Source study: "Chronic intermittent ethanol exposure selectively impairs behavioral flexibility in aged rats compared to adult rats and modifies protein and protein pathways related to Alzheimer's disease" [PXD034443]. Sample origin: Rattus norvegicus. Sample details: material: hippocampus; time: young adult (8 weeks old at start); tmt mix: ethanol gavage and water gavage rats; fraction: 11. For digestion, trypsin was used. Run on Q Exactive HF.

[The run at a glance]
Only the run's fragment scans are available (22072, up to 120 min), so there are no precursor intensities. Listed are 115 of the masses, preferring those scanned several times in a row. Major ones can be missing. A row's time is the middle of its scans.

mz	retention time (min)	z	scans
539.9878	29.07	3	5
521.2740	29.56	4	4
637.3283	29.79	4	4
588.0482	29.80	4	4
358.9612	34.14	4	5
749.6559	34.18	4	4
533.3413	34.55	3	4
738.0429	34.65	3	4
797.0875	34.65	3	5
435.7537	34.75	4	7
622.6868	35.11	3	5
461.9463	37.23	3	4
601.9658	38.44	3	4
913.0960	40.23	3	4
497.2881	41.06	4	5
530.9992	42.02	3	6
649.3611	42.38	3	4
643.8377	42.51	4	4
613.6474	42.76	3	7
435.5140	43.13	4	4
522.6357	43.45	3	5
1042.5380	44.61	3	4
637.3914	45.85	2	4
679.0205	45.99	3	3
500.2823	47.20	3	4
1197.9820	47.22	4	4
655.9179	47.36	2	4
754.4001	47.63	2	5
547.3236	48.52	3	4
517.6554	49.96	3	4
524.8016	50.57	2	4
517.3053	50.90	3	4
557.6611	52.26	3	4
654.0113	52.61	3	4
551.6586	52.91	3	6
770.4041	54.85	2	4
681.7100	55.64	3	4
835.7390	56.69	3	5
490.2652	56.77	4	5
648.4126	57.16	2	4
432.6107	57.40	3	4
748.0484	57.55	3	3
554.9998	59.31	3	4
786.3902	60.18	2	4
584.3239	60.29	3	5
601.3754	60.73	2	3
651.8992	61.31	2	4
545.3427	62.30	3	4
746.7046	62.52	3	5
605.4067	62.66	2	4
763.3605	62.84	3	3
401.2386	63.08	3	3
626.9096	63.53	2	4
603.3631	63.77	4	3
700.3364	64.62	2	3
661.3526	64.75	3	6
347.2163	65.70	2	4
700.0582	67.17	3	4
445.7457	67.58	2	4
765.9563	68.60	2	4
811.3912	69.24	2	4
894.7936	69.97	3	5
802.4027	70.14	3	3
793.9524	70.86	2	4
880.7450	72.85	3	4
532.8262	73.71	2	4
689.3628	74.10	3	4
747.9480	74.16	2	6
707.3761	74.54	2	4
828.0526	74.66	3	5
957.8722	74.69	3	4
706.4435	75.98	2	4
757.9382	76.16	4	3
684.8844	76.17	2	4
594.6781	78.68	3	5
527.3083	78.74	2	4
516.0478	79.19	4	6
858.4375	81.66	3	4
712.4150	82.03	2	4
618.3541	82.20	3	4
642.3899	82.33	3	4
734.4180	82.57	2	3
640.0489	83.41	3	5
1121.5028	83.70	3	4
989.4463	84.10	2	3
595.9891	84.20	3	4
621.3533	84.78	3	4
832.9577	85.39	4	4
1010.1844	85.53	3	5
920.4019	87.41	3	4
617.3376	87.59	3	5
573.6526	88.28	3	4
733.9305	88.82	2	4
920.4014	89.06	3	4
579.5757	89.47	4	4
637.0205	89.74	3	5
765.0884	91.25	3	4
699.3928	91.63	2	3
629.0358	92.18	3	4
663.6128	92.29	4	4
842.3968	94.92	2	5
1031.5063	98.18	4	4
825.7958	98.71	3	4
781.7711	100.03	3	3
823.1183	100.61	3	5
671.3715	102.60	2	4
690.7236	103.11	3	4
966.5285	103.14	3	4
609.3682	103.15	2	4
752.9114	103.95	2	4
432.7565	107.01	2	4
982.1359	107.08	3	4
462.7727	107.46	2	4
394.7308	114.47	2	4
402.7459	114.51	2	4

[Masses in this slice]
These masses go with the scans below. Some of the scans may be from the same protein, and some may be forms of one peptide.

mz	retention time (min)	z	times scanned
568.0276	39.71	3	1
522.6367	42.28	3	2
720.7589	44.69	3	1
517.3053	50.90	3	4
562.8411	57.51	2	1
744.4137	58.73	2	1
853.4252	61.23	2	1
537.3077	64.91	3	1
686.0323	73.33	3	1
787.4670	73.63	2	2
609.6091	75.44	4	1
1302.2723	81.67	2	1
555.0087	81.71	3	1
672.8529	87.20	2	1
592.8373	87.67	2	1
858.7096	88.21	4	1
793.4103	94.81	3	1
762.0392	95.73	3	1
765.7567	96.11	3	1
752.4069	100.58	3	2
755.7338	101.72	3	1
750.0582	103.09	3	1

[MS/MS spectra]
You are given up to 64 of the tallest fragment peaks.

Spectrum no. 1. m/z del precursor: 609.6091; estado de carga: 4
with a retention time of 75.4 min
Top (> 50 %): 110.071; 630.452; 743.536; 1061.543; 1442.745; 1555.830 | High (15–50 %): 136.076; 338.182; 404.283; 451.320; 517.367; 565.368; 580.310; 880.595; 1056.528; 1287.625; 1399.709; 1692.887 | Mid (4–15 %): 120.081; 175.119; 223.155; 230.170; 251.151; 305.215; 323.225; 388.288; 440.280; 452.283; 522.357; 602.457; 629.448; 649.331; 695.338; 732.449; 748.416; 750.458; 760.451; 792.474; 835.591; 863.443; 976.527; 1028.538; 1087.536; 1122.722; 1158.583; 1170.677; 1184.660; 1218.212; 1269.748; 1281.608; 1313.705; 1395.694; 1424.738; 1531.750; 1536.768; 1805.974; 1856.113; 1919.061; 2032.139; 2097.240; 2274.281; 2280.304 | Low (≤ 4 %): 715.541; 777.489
Peptide candidates:
#1 (+304.21)-VLLLHLEEGK(+304.21)DLEYR (99%)
Protein: Unconventional myosin-Va (Myo5a, Q9QYF3)
Peak annotations: {"imm(H)": 110.071, "imm(Y)": 136.076, "y1": 175.119, "LH-CO internal": 223.155, "LH internal": 251.151, "tag ion": 305.215, "y2": 338.182, "b1": 404.283, "b2": 517.367, "y4": 580.310, "a3": 602.457, "b3": 630.452, "y5": 695.338, "a4": 715.541, "b4": 743.536, "EEGK(+304.21) internal": 748.416, "b5": 880.595, "b7": 1122.722, "y7": 1184.660, "parent^2+": 1218.212, "y8": 1313.705, "y9-H2O": 1424.738, "y9": 1442.745, "y10": 1555.830, "y11": 1692.887, "y12": 1805.974, "b11": 1856.113, "y13": 1919.061, "y14": 2032.139}

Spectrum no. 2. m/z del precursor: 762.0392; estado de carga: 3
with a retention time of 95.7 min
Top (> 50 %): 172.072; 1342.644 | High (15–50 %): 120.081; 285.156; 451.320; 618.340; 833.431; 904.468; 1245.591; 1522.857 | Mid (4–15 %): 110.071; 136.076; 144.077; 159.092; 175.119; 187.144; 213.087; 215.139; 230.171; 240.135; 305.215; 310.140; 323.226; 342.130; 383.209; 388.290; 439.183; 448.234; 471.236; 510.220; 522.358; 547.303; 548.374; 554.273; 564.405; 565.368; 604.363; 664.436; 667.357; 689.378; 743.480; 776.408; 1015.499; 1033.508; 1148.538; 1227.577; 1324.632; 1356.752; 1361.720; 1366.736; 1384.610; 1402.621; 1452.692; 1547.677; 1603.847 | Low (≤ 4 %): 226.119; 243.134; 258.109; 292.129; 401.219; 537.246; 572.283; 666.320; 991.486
Peptide candidates: unassigned

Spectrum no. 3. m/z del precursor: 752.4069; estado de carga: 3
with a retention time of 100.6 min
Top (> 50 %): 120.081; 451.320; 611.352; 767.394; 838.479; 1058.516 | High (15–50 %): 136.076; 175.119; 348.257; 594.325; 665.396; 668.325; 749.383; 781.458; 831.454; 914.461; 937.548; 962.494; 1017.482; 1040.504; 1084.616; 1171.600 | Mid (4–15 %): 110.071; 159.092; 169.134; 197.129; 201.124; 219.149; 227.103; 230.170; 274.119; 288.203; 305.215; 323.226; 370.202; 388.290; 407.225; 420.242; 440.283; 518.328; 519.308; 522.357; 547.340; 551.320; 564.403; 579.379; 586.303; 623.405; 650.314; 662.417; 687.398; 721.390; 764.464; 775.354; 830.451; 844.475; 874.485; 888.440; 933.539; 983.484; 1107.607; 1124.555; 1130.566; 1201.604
Peptide candidates:
#1 (+304.21)-DM(+15.99)TVFSGLFVGGLPPELR (99%)
Protein: Neurexin-1 (Nrxn1, Q63372)
Peak annotations: {"imm(F)": 120.081, "y1": 175.119, "TV internal": 201.124, "PE internal": 227.103, "y2": 288.203, "tag ion": 305.215, "b1": 420.242, "y5-NH3": 594.325, "y5": 611.352, "b3-H2O": 650.314, "b3": 668.325, "b4-H2O": 749.383, "b4": 767.394, "y7": 781.458, "y8": 838.479, "b5": 914.461, "y9": 937.548, "b6-H2O": 983.484, "b7-H2O": 1040.504, "b7": 1058.516, "y10": 1084.616, "b8-CH4SO": 1107.607, "b8": 1171.600}

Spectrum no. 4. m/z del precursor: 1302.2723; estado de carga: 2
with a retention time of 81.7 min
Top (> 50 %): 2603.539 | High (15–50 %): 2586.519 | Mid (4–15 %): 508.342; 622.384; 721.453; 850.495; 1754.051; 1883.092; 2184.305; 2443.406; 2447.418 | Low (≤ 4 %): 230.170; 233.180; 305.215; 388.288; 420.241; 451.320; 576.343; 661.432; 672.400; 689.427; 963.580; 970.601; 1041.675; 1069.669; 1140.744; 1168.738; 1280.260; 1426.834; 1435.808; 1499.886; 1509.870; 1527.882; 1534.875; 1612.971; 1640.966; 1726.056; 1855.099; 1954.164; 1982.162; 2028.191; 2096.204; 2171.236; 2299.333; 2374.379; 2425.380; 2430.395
Peptide candidates:
#1 (+304.21)-DRLPLAVVGSNTIIEVNGK(+304.21) (99%)
Protein: Septin-7 (Septin7, Q9WVC0)
Peak annotations: {"tag ion": 305.215, "b1": 420.241, "y1": 451.320, "y2": 508.342, "b2": 576.343, "y3": 622.384, "a3": 661.432, "b3-NH3": 672.400, "b3": 689.427, "y4": 721.453, "y5": 850.495, "y6": 963.580, "b6": 970.601, "a7": 1041.675, "b7": 1069.669, "a8": 1140.744, "b8": 1168.738, "b11": 1426.834, "y11": 1435.808, "a12": 1499.886, "b12-H2O": 1509.870, "b12": 1527.882, "y12": 1534.875, "a13": 1612.971, "b13": 1640.966, "a14": 1726.056, "b14": 1754.051, "a15": 1855.099, "b15": 1883.092, "a16": 1954.164, "b16": 1982.162, "y17": 2028.191, "b17": 2096.204, "y18": 2184.305, "parent": 2603.539}

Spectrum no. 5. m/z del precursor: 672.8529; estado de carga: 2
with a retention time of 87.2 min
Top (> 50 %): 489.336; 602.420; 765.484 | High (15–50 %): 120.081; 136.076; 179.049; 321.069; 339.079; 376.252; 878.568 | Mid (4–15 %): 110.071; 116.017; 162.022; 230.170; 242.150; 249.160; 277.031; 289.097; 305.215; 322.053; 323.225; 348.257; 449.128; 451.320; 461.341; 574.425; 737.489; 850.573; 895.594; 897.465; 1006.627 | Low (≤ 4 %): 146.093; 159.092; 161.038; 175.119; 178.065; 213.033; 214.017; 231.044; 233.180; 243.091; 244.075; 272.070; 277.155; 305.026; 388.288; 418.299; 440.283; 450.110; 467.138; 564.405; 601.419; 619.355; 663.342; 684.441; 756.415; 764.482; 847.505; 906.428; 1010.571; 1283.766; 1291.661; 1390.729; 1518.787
Peptide candidates:
#1 (+304.21)-AIIYLQC(+57.02)C(+57.02) (99%)
Protein: Unconventional myosin-Va (Myo5a, Q9QYF3)
Peak annotations: {"imm(Y)": 136.076, "y1-H2O": 161.038, "y1": 179.049, "LQ internal": 242.150, "IY-CO internal": 249.160, "IY internal": 277.155, "QC(+57.02) internal": 289.097, "tag ion": 305.215, "y2-H2O": 321.069, "y2": 339.079, "a1": 348.257, "b1": 376.252, "y3-H2O": 449.128, "y3-NH3": 450.110, "a2": 461.341, "y3": 467.138, "b2": 489.336, "a3": 574.425, "b3": 602.420, "a4": 737.489, "b4": 765.484, "a5": 850.573, "b5": 878.568, "b6": 1006.627}

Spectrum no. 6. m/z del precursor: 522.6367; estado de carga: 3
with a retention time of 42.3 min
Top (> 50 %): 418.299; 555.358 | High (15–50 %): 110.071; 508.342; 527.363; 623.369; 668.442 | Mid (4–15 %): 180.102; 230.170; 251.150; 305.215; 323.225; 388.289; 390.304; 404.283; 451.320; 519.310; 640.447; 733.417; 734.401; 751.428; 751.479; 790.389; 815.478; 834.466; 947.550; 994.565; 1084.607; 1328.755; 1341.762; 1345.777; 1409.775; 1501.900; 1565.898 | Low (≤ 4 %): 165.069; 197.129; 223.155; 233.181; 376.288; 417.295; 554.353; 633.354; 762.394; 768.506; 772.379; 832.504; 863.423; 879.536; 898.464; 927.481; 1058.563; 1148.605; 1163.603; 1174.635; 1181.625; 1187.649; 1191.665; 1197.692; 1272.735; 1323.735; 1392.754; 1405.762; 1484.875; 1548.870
Peptide candidates:
#1 (+304.21)-LHIM(+15.99)GENK(+304.21) (60%)
#2 (+304.21)-LHIGM(+15.99)ENK(+304.21) (15%)
Peak annotations for the first candidate: {"imm(H)": 110.071, "HI-CO internal": 223.155, "HI internal": 251.150, "tag ion": 305.215, "a1": 390.304, "b1": 418.299, "y1": 451.320, "a2": 527.363, "b2": 555.358, "a3": 640.447, "b3": 668.442, "y4-H2O": 733.417, "y4-NH3": 734.401, "y4": 751.428, "b4-CH4SO": 751.479, "b4": 815.478, "y5-CH4SO": 834.466, "y5": 898.464, "y6-CH4SO": 947.550, "y7-CH4SO": 1084.607, "y7": 1148.605, "parent": 1565.898}

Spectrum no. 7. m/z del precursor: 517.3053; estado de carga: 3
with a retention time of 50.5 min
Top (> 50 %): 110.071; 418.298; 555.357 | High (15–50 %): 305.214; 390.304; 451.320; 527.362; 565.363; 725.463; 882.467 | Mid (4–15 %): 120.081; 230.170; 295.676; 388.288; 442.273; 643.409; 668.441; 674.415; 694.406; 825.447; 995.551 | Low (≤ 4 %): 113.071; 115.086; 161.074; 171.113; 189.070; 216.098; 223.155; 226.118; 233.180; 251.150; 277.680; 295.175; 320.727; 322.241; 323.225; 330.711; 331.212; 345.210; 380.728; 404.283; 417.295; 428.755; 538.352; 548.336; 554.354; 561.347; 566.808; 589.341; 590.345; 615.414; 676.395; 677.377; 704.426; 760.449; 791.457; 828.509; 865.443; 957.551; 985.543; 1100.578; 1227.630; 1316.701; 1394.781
Peptide candidates:
#1 (+304.21)-LHIGMENK(+304.21) (99%)
Protein: Unconventional myosin-Va (Myo5a, Q9QYF3)
Peak annotations: {"imm(H)": 110.071, "GM-CO internal": 161.074, "IG internal": 171.113, "GM internal": 189.070, "HI-CO internal": 223.155, "HI internal": 251.150, "tag ion": 305.214, "a1": 390.304, "b1": 418.298, "b5^2+": 428.755, "y1": 451.320, "a2": 527.362, "y2-NH3": 548.336, "b2": 555.357, "y2": 565.363, "y7^2+": 566.808, "b3": 668.441, "y3-H2O": 676.395, "y3-NH3": 677.377, "y3": 694.406, "b4": 725.463, "y4": 825.447, "y5-NH3": 865.443, "y5": 882.467, "a6": 957.551, "b6": 985.543, "y6": 995.551}

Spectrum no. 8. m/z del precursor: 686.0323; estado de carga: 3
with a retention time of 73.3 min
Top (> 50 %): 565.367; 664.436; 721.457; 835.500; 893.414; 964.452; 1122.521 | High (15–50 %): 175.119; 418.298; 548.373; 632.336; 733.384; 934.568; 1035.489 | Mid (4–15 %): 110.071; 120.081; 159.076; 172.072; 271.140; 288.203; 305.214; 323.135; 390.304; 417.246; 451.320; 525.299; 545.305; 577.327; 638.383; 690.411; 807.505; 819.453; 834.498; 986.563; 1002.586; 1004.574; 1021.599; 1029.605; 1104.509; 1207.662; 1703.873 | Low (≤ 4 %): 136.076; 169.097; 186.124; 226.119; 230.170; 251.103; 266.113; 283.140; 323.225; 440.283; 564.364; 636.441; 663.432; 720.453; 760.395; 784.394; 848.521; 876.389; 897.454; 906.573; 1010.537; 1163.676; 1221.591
Peptide candidates:
#1 (+304.21)-IFVGNVSAAC(+57.02)TSQELR (99%)
Protein: RNA-binding protein 14 (Rbm14, M0R9Q1)
Peak annotations: {"imm(F)": 120.081, "SA internal": 159.076, "GN internal": 172.072, "y1": 175.119, "VGN internal": 271.140, "y2": 288.203, "tag ion": 305.214, "a1": 390.304, "y3": 417.246, "b1": 418.298, "y4": 545.305, "b2": 565.367, "y5": 632.336, "a3": 636.441, "b3": 664.436, "b4": 721.457, "y6": 733.384, "a5": 807.505, "b5": 835.500, "y7-NH3": 876.389, "y7": 893.414, "a6": 906.573, "b6": 934.568, "y8": 964.452, "b7-NH3": 1004.574, "b7": 1021.599, "y9": 1035.489, "y10-H2O": 1104.509, "y10": 1122.521, "b9": 1163.676, "y11": 1221.591}

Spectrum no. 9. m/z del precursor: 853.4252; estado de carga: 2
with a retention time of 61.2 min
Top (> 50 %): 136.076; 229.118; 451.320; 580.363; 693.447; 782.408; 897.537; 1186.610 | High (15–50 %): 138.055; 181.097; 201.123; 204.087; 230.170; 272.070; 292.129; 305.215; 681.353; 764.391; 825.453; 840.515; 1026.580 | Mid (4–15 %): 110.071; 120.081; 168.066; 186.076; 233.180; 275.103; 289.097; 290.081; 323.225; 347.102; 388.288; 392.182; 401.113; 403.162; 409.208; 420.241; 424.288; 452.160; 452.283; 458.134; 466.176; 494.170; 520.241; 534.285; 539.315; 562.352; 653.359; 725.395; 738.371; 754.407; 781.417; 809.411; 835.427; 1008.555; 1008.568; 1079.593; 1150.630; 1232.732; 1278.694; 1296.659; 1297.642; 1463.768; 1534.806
Peptide candidates:
#1 VEYQC(+57.02)EGFLEK(+304.21) (99%)
Protein: Unconventional myosin-Va (Myo5a, Q9QYF3)
Peak annotations: {"imm(F)": 120.081, "imm(Y)": 136.076, "a2": 201.123, "b2": 229.118, "C(+57.02)E-H2O internal": 272.070, "QC(+57.02) internal": 289.097, "C(+57.02)E internal": 290.081, "YQ internal": 292.129, "tag ion": 305.215, "C(+57.02)EG internal": 347.102, "b3": 392.182, "y1": 451.320, "YQC(+57.02) internal": 452.160, "C(+57.02)EGF internal": 494.170, "b4": 520.241, "y2-H2O": 562.352, "y2": 580.363, "y3": 693.447, "y4": 840.515, "y5": 897.537, "y6-H2O": 1008.568, "y6": 1026.580, "y7": 1186.610, "y8-H2O": 1296.659, "y8-NH3": 1297.642}

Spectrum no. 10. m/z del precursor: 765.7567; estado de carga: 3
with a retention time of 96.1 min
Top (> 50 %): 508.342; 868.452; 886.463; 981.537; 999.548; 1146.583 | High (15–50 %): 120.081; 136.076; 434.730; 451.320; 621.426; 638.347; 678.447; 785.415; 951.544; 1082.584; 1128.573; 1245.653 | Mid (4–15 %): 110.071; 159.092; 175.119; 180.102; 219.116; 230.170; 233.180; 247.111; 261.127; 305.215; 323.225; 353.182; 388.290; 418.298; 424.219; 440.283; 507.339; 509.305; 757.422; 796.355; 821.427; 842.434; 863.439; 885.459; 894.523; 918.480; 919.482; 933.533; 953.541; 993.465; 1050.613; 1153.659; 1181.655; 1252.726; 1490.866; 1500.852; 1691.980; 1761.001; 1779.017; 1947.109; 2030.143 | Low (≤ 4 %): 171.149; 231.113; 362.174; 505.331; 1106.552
Peptide candidates:
#1 (+304.21)-GFEFTLM(+15.99)VVGESGLGK(+304.21) (99%)
Protein: Septin-7 (Septin7, Q9WVC0) (or a close relative)
Peak annotations: {"imm(F)": 120.081, "M(+15.99)V-CO internal": 219.116, "M(+15.99)V internal": 247.111, "LM(+15.99) internal": 261.127, "tag ion": 305.215, "TLM(+15.99) internal": 362.174, "y1": 451.320, "y2": 508.342, "b2": 509.305, "y3": 621.426, "b3": 638.347, "y4": 678.447, "a4": 757.422, "b4": 785.415, "b5-H2O": 868.452, "b5": 886.463, "y6": 894.523, "y7-H2O": 933.533, "y7": 951.544, "b6-H2O": 981.537, "b6": 999.548, "y8": 1050.613, "b7-CH4SO": 1082.584, "b7-H2O": 1128.573, "b7": 1146.583, "b8-CH4SO": 1181.655, "b8": 1245.653}

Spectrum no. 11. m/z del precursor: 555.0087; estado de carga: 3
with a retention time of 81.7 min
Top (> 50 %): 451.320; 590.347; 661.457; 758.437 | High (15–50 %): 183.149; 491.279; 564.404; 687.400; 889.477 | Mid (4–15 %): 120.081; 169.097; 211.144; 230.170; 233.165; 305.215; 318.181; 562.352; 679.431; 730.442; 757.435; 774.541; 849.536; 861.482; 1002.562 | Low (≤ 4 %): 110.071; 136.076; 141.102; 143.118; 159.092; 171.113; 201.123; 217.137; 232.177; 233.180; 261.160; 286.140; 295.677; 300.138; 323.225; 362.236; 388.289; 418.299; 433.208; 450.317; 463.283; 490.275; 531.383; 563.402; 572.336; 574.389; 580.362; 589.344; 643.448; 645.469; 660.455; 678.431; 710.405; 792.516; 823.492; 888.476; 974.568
Peptide candidates:
#1 (+304.21)-GEVPAMLPLK(+304.21) (99%)
Protein: Transmembrane protein 223 (Tmem223, D4AC93)
Peak annotations: {"PA-CO internal": 141.102, "PA internal": 169.097, "LP-CO internal": 183.149, "LP internal": 211.144, "PAM internal": 300.138, "tag ion": 305.215, "b1": 362.236, "y1": 451.320, "a2": 463.283, "b2": 491.279, "a3": 562.352, "y2": 564.404, "b3-H2O": 572.336, "b3": 590.347, "y3-H2O": 643.448, "y3": 661.457, "b4": 687.400, "a5": 730.442, "b5": 758.437, "y4": 774.541, "a6": 861.482, "b6": 889.477, "a7": 974.568, "b7": 1002.562}

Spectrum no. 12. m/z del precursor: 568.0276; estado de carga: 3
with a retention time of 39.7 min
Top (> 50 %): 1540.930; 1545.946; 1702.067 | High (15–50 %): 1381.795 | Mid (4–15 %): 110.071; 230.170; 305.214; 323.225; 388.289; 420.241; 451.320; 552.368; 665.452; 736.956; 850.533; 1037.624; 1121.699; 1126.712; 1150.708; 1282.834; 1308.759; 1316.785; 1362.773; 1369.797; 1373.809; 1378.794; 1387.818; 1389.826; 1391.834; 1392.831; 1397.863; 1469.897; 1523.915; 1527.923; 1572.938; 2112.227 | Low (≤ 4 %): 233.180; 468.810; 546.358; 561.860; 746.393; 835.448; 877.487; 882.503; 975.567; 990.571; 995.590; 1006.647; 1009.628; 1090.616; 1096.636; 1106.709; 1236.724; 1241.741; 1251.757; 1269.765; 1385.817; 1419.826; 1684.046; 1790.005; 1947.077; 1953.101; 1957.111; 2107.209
Peptide candidates:
#1 (+304.21)-N(+0.98)K(+304.21)GQLTK(+304.21) (75%)
Protein: Septin-7 (Septin7, Q9WVC0), if the peptide is right
Peak annotations: {"tag ion": 305.214, "b1": 420.241, "y1": 451.320, "y2": 552.368, "y3": 665.452, "y5": 850.533, "a4": 1009.628, "b4": 1037.624, "b5": 1150.708, "b6": 1251.757, "y6": 1282.834, "parent": 1702.067}

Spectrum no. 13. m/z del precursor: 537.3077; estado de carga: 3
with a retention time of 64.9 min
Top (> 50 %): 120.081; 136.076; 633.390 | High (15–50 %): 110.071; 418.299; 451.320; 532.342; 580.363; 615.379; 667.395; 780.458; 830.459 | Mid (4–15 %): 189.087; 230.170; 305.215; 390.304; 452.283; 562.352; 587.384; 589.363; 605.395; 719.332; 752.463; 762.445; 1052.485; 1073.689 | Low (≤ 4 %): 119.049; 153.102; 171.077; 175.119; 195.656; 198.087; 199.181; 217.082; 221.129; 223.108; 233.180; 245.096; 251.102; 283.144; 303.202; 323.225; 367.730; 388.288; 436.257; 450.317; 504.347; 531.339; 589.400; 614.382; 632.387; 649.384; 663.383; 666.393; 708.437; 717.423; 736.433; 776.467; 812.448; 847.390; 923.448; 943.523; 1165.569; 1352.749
Peptide candidates:
#1 (+304.21)-INTFYSEK(+304.21) (99%)
Protein: Solute carrier family 53 member 1 (Xpr1, A0A8I6GL93)
Peak annotations: {"imm(F)": 120.081, "imm(Y)": 136.076, "SE-CO internal": 189.087, "SE internal": 217.082, "YS-CO internal": 223.108, "YS internal": 251.102, "tag ion": 305.215, "a1": 390.304, "b1": 418.299, "y1": 451.320, "a2": 504.347, "b2": 532.342, "y2-H2O": 562.352, "y2": 580.363, "a3": 605.395, "b3-H2O": 615.379, "b3": 633.390, "y3-H2O": 649.384, "y3": 667.395, "a4": 752.463, "b4-H2O": 762.445, "b4": 780.458, "y4-H2O": 812.448, "y4": 830.459, "b5": 943.523}

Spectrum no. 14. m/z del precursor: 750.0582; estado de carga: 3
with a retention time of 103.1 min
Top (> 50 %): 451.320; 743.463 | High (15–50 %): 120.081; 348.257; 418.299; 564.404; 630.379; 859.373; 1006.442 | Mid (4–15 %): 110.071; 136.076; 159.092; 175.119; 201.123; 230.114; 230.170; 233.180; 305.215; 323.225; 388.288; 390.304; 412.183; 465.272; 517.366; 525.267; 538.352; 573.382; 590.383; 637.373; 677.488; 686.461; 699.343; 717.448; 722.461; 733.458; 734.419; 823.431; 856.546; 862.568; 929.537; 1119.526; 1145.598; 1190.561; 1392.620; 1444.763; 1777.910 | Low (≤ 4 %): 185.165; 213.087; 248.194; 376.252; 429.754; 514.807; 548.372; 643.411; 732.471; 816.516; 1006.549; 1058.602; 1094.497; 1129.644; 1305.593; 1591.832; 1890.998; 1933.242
Peptide candidates:
#1 (+304.21)-LPDLISDALFC(+57.02)N(-17.03)GQIER (50%)
#2 (+304.21)-LPDLISDALFC(+57.02)NGQ(-17.03)IER (25%)
Protein: Neurexin-1 (Nrxn1, Q63372), if the peptide is right
Peak annotations for the first candidate: {"imm(F)": 120.081, "y1": 175.119, "tag ion": 305.215, "a1": 390.304, "b1": 418.299, "b3": 630.379, "y6": 699.343, "b4": 743.463, "b5": 856.546, "y7": 859.373, "y8": 1006.442, "b7": 1058.602, "y9": 1119.526, "b8": 1129.644, "y10": 1190.561, "y11": 1305.593, "y12": 1392.620}

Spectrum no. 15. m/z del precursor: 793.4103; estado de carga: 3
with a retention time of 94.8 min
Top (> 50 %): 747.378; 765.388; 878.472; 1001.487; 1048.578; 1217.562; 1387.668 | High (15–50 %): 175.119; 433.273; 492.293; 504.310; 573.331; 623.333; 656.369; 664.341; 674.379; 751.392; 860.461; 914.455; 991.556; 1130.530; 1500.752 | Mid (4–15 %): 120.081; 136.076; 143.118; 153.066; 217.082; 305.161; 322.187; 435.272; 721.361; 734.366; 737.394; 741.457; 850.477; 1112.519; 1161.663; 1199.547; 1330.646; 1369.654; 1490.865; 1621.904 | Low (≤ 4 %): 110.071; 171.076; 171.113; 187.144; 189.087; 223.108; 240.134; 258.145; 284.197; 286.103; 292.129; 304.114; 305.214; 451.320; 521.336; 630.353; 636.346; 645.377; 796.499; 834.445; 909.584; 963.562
Peptide candidates:
#1 (+304.21)-QAC(+57.02)TLLGISESYQMGIFR (99%)
Protein: Unconventional myosin-Va (Myo5a, Q9QYF3)
Peak annotations: {"imm(F)": 120.081, "imm(Y)": 136.076, "LG-CO internal": 143.118, "LG internal": 171.113, "y1": 175.119, "SE-CO internal": 189.087, "SE internal": 217.082, "GIS-H2O internal": 240.134, "GIS internal": 258.145, "LLG internal": 284.197, "SES-H2O internal": 286.103, "YQ internal": 292.129, "SES internal": 304.114, "y2-NH3": 305.161, "tag ion": 305.214, "y2": 322.187, "b1": 433.273, "y3": 435.272, "y4": 492.293, "b2": 504.310, "y5": 623.333, "a3": 636.346, "b3": 664.341, "y6-NH3": 734.366, "a4": 737.394, "b4-H2O": 747.378, "y6": 751.392, "b4": 765.388, "a5": 850.477, "b5-H2O": 860.461, "b5": 878.472, "y7": 914.455, "a6": 963.562, "b6": 991.556, "y8": 1001.487, "b7": 1048.578, "y9-H2O": 1112.519, "y9": 1130.530, "b8": 1161.663, "y10-H2O": 1199.547, "y10": 1217.562, "y11": 1330.646, "y12-H2O": 1369.654, "y12": 1387.668, "y13": 1500.752}

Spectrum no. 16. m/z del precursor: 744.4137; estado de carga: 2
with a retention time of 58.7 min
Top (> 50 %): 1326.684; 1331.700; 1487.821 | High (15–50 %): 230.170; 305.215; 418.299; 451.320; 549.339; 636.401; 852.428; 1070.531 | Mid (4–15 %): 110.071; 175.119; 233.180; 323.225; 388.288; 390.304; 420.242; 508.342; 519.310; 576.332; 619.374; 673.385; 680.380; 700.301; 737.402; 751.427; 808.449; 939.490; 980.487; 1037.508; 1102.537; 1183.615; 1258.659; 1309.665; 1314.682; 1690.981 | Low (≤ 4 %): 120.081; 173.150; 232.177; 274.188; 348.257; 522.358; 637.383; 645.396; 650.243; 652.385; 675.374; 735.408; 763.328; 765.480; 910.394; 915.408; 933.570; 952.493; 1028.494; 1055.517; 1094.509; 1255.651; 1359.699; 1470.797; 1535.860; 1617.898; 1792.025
Peptide candidates:
#1 (+304.21)-LMMGDQGK(+304.21) (99%)
Protein: Neurexin-1 (Nrxn1, Q63372)
Peak annotations: {"tag ion": 305.215, "a1": 390.304, "b1": 418.299, "y1": 451.320, "y2": 508.342, "b2": 549.339, "y3-NH3": 619.374, "y3": 636.401, "a3": 652.385, "b3": 680.380, "parent-H2O^2+": 735.408, "b4": 737.402, "y4": 751.427, "y5": 808.449, "b5": 852.428, "y6": 939.490, "a6": 952.493, "b6": 980.487, "b7": 1037.508, "y7": 1070.531, "parent": 1487.821}

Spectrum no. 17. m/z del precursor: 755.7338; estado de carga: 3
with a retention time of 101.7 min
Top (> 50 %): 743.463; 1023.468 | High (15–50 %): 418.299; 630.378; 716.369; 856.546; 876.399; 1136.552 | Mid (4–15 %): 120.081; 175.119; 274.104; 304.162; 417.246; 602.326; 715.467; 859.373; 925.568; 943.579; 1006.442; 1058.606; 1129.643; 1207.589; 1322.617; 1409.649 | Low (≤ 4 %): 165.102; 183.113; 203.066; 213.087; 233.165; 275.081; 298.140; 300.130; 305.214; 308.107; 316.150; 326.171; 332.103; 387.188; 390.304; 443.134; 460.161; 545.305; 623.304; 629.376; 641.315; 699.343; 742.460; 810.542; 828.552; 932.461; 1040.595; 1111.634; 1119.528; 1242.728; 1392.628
Peptide candidates:
#1 (+304.21)-LPDLISDALFC(+57.02)NGQIER (99%)
Protein: Neurexin-1 (Nrxn1, Q63372)
Peak annotations: {"imm(F)": 120.081, "y1": 175.119, "SD internal": 203.066, "PD internal": 213.087, "SDA internal": 274.104, "C(+57.02)N internal": 275.081, "ISD-H2O internal": 298.140, "NGQ internal": 300.130, "y2": 304.162, "tag ion": 305.214, "FC(+57.02) internal": 308.107, "ISD internal": 316.150, "PDL internal": 326.171, "C(+57.02)NG internal": 332.103, "ISDA internal": 387.188, "a1": 390.304, "y3": 417.246, "b1": 418.299, "C(+57.02)NGQ internal": 460.161, "y4": 545.305, "y5": 602.326, "b3": 630.378, "PDLISD internal": 641.315, "y6-NH3": 699.343, "a4": 715.467, "y6": 716.369, "b4": 743.463, "a5": 828.552, "b5": 856.546, "y7-NH3": 859.373, "y7": 876.399, "b6-H2O": 925.568, "b6": 943.579, "y8-NH3": 1006.442, "y8": 1023.468, "b7-H2O": 1040.595, "b7": 1058.606, "b8-H2O": 1111.634, "y9-NH3": 1119.528, "b8": 1129.643, "y9": 1136.552, "y10": 1207.589, "b9": 1242.728, "y11": 1322.617, "y12-NH3": 1392.628, "y12": 1409.649}

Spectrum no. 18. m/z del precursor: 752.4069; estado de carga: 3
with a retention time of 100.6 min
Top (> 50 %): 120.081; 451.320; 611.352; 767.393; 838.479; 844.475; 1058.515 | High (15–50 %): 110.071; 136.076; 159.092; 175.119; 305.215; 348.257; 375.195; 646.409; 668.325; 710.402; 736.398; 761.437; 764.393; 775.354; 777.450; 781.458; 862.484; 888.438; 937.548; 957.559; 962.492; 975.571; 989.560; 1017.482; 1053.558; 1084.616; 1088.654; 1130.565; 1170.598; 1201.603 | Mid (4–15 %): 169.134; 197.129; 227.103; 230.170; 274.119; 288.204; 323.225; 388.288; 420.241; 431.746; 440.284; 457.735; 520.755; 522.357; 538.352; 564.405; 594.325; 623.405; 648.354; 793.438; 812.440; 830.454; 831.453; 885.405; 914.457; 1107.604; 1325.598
Same precursor as scan 3 and at about the same time. Recurring here: that scan's b7, y1, y2, y5, y7, y8, y9 and y10.
Peptide candidates:
#1 (+304.21)-DM(+15.99)TVFSGLFVGGLPPELR (99%)
Protein: Neurexin-1 (Nrxn1, Q63372)
Peak annotations: {"imm(F)": 120.081, "y1": 175.119, "y2": 288.204, "tag ion": 305.215, "b1": 420.241, "y5-NH3": 594.325, "y5": 611.352, "b3": 668.325, "y14-NH3^2+": 736.398, "b4": 767.393, "y7": 781.458, "y8": 838.479, "b5": 914.457, "y9": 937.548, "b7": 1058.515, "y10": 1084.616, "b8-CH4SO": 1107.604}

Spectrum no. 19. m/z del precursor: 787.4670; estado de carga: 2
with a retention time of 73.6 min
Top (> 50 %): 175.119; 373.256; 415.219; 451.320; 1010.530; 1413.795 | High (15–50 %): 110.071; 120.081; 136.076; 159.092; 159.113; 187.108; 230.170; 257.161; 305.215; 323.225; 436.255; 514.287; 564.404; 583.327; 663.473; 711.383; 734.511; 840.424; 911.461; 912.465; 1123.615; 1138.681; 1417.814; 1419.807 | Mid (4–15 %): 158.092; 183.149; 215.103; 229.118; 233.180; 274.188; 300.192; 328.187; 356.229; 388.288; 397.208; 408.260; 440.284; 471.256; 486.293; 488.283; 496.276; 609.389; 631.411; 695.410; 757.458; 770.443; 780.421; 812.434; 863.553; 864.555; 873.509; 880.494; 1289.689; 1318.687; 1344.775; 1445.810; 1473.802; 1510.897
Peptide candidates:
#1 (+304.21)-MFQEAVIK(+304.21) (99%)
Protein: EFR3 homolog B (Efr3b, A0A8I5ZM57)
Peak annotations: {"imm(F)": 120.081, "tag ion": 305.215, "a1": 408.260, "b1": 436.255, "y1": 451.320, "y2": 564.404, "b2": 583.327, "y3": 663.473, "b3": 711.383, "y4": 734.511, "a4": 812.434, "b4": 840.424, "y5": 863.553, "y5 M+1": 864.555, "b5": 911.461, "b6": 1010.530, "b7": 1123.615, "y7": 1138.681}

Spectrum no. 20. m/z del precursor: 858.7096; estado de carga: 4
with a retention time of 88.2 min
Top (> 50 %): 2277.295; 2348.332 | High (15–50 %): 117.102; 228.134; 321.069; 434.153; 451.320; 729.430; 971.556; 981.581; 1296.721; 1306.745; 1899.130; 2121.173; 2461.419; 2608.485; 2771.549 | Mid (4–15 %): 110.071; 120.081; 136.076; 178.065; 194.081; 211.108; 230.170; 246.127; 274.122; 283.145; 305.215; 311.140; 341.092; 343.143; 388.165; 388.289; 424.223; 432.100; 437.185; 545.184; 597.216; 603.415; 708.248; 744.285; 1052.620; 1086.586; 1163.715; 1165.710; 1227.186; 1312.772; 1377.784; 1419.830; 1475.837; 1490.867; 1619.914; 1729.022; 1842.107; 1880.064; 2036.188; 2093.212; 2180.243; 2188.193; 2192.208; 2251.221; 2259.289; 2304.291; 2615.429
Peptide candidates:
#1 VQC(+57.02)C(+57.02)LYFIAPSGHGLK(+304.21)PLDIEFMK(+304.21) (99%)
Protein: Septin-7 (Septin7, Q9WVC0)
Peak annotations: {"imm(H)": 110.071, "imm(F)": 120.081, "imm(Y)": 136.076, "b2-NH3": 211.108, "b2": 228.134, "C(+57.02)L-CO internal": 246.127, "C(+57.02)L internal": 274.122, "YF-CO internal": 283.145, "tag ion": 305.215, "YF internal": 311.140, "C(+57.02)C(+57.02) internal": 321.069, "b3": 388.165, "LYF internal": 424.223, "C(+57.02)C(+57.02)L internal": 434.153, "C(+57.02)LY internal": 437.185, "y1": 451.320, "C(+57.02)C(+57.02)LY internal": 597.216, "GLK(+304.21) internal": 603.415, "y3": 729.430, "y5": 971.556, "y6": 1086.586, "y8": 1296.721, "y9": 1729.022, "y10": 1842.107, "y11": 1899.130, "y12": 2036.188, "y13": 2093.212, "y14": 2180.243, "y15-H2O": 2259.289, "y15": 2277.295, "y16": 2348.332, "y17": 2461.419, "y18": 2608.485, "y19": 2771.549}

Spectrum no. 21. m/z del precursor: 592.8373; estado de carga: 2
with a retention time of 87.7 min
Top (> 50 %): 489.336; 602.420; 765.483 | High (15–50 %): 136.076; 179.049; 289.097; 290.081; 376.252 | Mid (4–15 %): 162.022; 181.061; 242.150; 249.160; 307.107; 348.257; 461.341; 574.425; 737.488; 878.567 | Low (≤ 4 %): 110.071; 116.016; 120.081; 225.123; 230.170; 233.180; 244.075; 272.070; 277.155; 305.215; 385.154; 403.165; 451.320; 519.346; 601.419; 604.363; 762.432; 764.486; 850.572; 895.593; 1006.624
Relative to scan 5, this peptide measures about 160.03 Da lighter. Shared peaks include that scan's b1, b2, b3, b4, b5, b6 and y1. Moved by the same mass: that scan's y3 to 307.107 (y2 here).
Peptide candidates:
#1 (+304.21)-AIIYLQC(+57.02) (99%)
Protein: Unconventional myosin-Va (Myo5a, Q9QYF3)
Peak annotations: {"imm(Y)": 136.076, "y1": 179.049, "LQ internal": 242.150, "IY-CO internal": 249.160, "IY internal": 277.155, "y2-H2O": 289.097, "y2-NH3": 290.081, "tag ion": 305.215, "y2": 307.107, "a1": 348.257, "b1": 376.252, "y3-NH3": 403.165, "a2": 461.341, "b2": 489.336, "a3": 574.425, "b3": 602.420, "a4": 737.488, "b4": 765.483, "a5": 850.572, "b5": 878.567, "b6": 1006.624}

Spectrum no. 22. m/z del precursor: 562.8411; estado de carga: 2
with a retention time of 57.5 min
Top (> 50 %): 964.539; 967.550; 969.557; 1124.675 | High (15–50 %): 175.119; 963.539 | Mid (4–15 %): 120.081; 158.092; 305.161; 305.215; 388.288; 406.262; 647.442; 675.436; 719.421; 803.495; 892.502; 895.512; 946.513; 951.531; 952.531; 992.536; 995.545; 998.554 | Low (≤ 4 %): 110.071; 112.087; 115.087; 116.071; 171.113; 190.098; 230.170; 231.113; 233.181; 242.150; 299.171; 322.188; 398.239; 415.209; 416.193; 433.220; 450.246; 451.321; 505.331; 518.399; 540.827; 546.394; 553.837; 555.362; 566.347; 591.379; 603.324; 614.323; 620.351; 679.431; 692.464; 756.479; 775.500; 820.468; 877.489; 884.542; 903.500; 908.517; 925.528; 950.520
Peptide candidates:
#1 (+304.21)-TVGLQFR (90%)
Protein: Unconventional myosin-Va (Myo5a, Q9QYF3)
Peak annotations: {"imm(R-NH3)": 112.087, "imm(F)": 120.081, "y1-NH3": 158.092, "y1": 175.119, "y2-NH3": 305.161, "tag ion": 305.215, "y2": 322.188, "b1": 406.262, "y3-NH3": 433.220, "y3": 450.246, "b2": 505.331, "parent-H2O^2+": 553.837, "y5-NH3": 603.324, "y5": 620.351, "a4": 647.442, "b4": 675.436, "y6": 719.421, "a5": 775.500, "b5": 803.495, "parent": 1124.675}

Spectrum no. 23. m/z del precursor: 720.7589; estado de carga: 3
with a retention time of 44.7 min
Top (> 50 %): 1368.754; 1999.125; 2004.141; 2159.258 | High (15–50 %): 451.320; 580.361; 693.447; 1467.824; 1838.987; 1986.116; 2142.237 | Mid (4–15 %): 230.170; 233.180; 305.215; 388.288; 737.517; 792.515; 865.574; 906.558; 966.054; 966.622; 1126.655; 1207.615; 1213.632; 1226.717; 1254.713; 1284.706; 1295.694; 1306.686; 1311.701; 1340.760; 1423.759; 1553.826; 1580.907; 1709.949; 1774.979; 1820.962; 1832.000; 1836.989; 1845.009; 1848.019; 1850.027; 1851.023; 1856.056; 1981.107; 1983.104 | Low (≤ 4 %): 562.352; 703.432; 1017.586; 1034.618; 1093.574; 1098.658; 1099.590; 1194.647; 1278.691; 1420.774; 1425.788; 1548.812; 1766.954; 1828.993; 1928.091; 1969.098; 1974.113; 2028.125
Peptide candidates:
#1 (+304.21)-K(+304.21)QTC(+57.02)QNVLEK(+304.21) (99%)
Protein: Unconventional myosin-Va (Myo5a, Q9QYF3)
Peak annotations: {"tag ion": 305.215, "y1": 451.320, "y2-H2O": 562.352, "y2": 580.361, "y3": 693.447, "b1": 737.517, "y4": 792.515, "b2": 865.574, "y5": 906.558, "b3": 966.622, "y6-NH3": 1017.586, "y6": 1034.618, "a4": 1098.658, "b4": 1126.655, "y7": 1194.647, "a5": 1226.717, "b5": 1254.713, "y8": 1295.694, "a6": 1340.760, "b6": 1368.754, "y9": 1423.759, "b7": 1467.824, "b8": 1580.907, "b9": 1709.949}

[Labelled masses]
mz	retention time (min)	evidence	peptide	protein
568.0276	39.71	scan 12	(+304.21)-N(+0.98)K(+304.21)GQLTK(+304.21) (uncertain)	Septin7, if the peptide is right
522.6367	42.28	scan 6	(+304.21)-LHIM(+15.99)GENK(+304.21) (uncertain)	-
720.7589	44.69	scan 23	(+304.21)-K(+304.21)QTC(+57.02)QNVLEK(+304.21)	Myo5a
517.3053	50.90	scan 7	(+304.21)-LHIGMENK(+304.21)	Myo5a
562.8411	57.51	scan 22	(+304.21)-TVGLQFR	Myo5a
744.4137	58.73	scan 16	(+304.21)-LMMGDQGK(+304.21)	Nrxn1
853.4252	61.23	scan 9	VEYQC(+57.02)EGFLEK(+304.21)	Myo5a
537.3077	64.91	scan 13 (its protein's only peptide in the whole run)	(+304.21)-INTFYSEK(+304.21)	Xpr1 (rests on one peptide)
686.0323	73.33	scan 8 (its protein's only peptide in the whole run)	(+304.21)-IFVGNVSAAC(+57.02)TSQELR	Rbm14 (rests on one peptide)
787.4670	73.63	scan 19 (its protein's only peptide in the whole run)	(+304.21)-MFQEAVIK(+304.21)	Efr3b (rests on one peptide)
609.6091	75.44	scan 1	(+304.21)-VLLLHLEEGK(+304.21)DLEYR	Myo5a
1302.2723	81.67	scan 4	(+304.21)-DRLPLAVVGSNTIIEVNGK(+304.21)	Septin7
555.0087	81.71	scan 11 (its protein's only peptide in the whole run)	(+304.21)-GEVPAMLPLK(+304.21)	Tmem223 (rests on one peptide)
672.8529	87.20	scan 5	(+304.21)-AIIYLQC(+57.02)C(+57.02)	Myo5a
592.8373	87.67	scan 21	(+304.21)-AIIYLQC(+57.02)	Myo5a
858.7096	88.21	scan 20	VQC(+57.02)C(+57.02)LYFIAPSGHGLK(+304.21)PLDIEFMK(+304.21)	Septin7
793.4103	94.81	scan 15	(+304.21)-QAC(+57.02)TLLGISESYQMGIFR	Myo5a
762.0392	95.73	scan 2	unassigned	-
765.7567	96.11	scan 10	(+304.21)-GFEFTLM(+15.99)VVGESGLGK(+304.21)	Septin7 (or a close relative)
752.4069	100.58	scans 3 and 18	(+304.21)-DM(+15.99)TVFSGLFVGGLPPELR	Nrxn1
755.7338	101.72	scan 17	(+304.21)-LPDLISDALFC(+57.02)NGQIER	Nrxn1
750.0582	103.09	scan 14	(+304.21)-LPDLISDALFC(+57.02)N(-17.03)GQIER (only a guess)	Nrxn1, if the peptide is right

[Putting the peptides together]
- Scans 1, 5, 7, 9, 15, 21, 22 and 23: 8 peptides of Unconventional myosin-Va (Myo5a, Q9QYF3). These scans cover residues 37-51, 310-327, 557-567, 634-640, 724-733, 888-895 and 921-928 of its 1828 residues.
- Scans 3, 16, 17 and 18: 3 peptides of Neurexin-1 (Nrxn1, Q63372). These scans cover residues 146-163, 268-275 and 1085-1101 of its 1530 residues. Scan 14 may belong here too.
- Scans 4, 10 and 20: 3 peptides of Septin-7 (Septin7, Q9WVC0). These scans cover residues 47-62, 157-180 and 241-259 of its 436 residues. 1 of the peptides could also come from a close relative. Scan 12 may belong here too.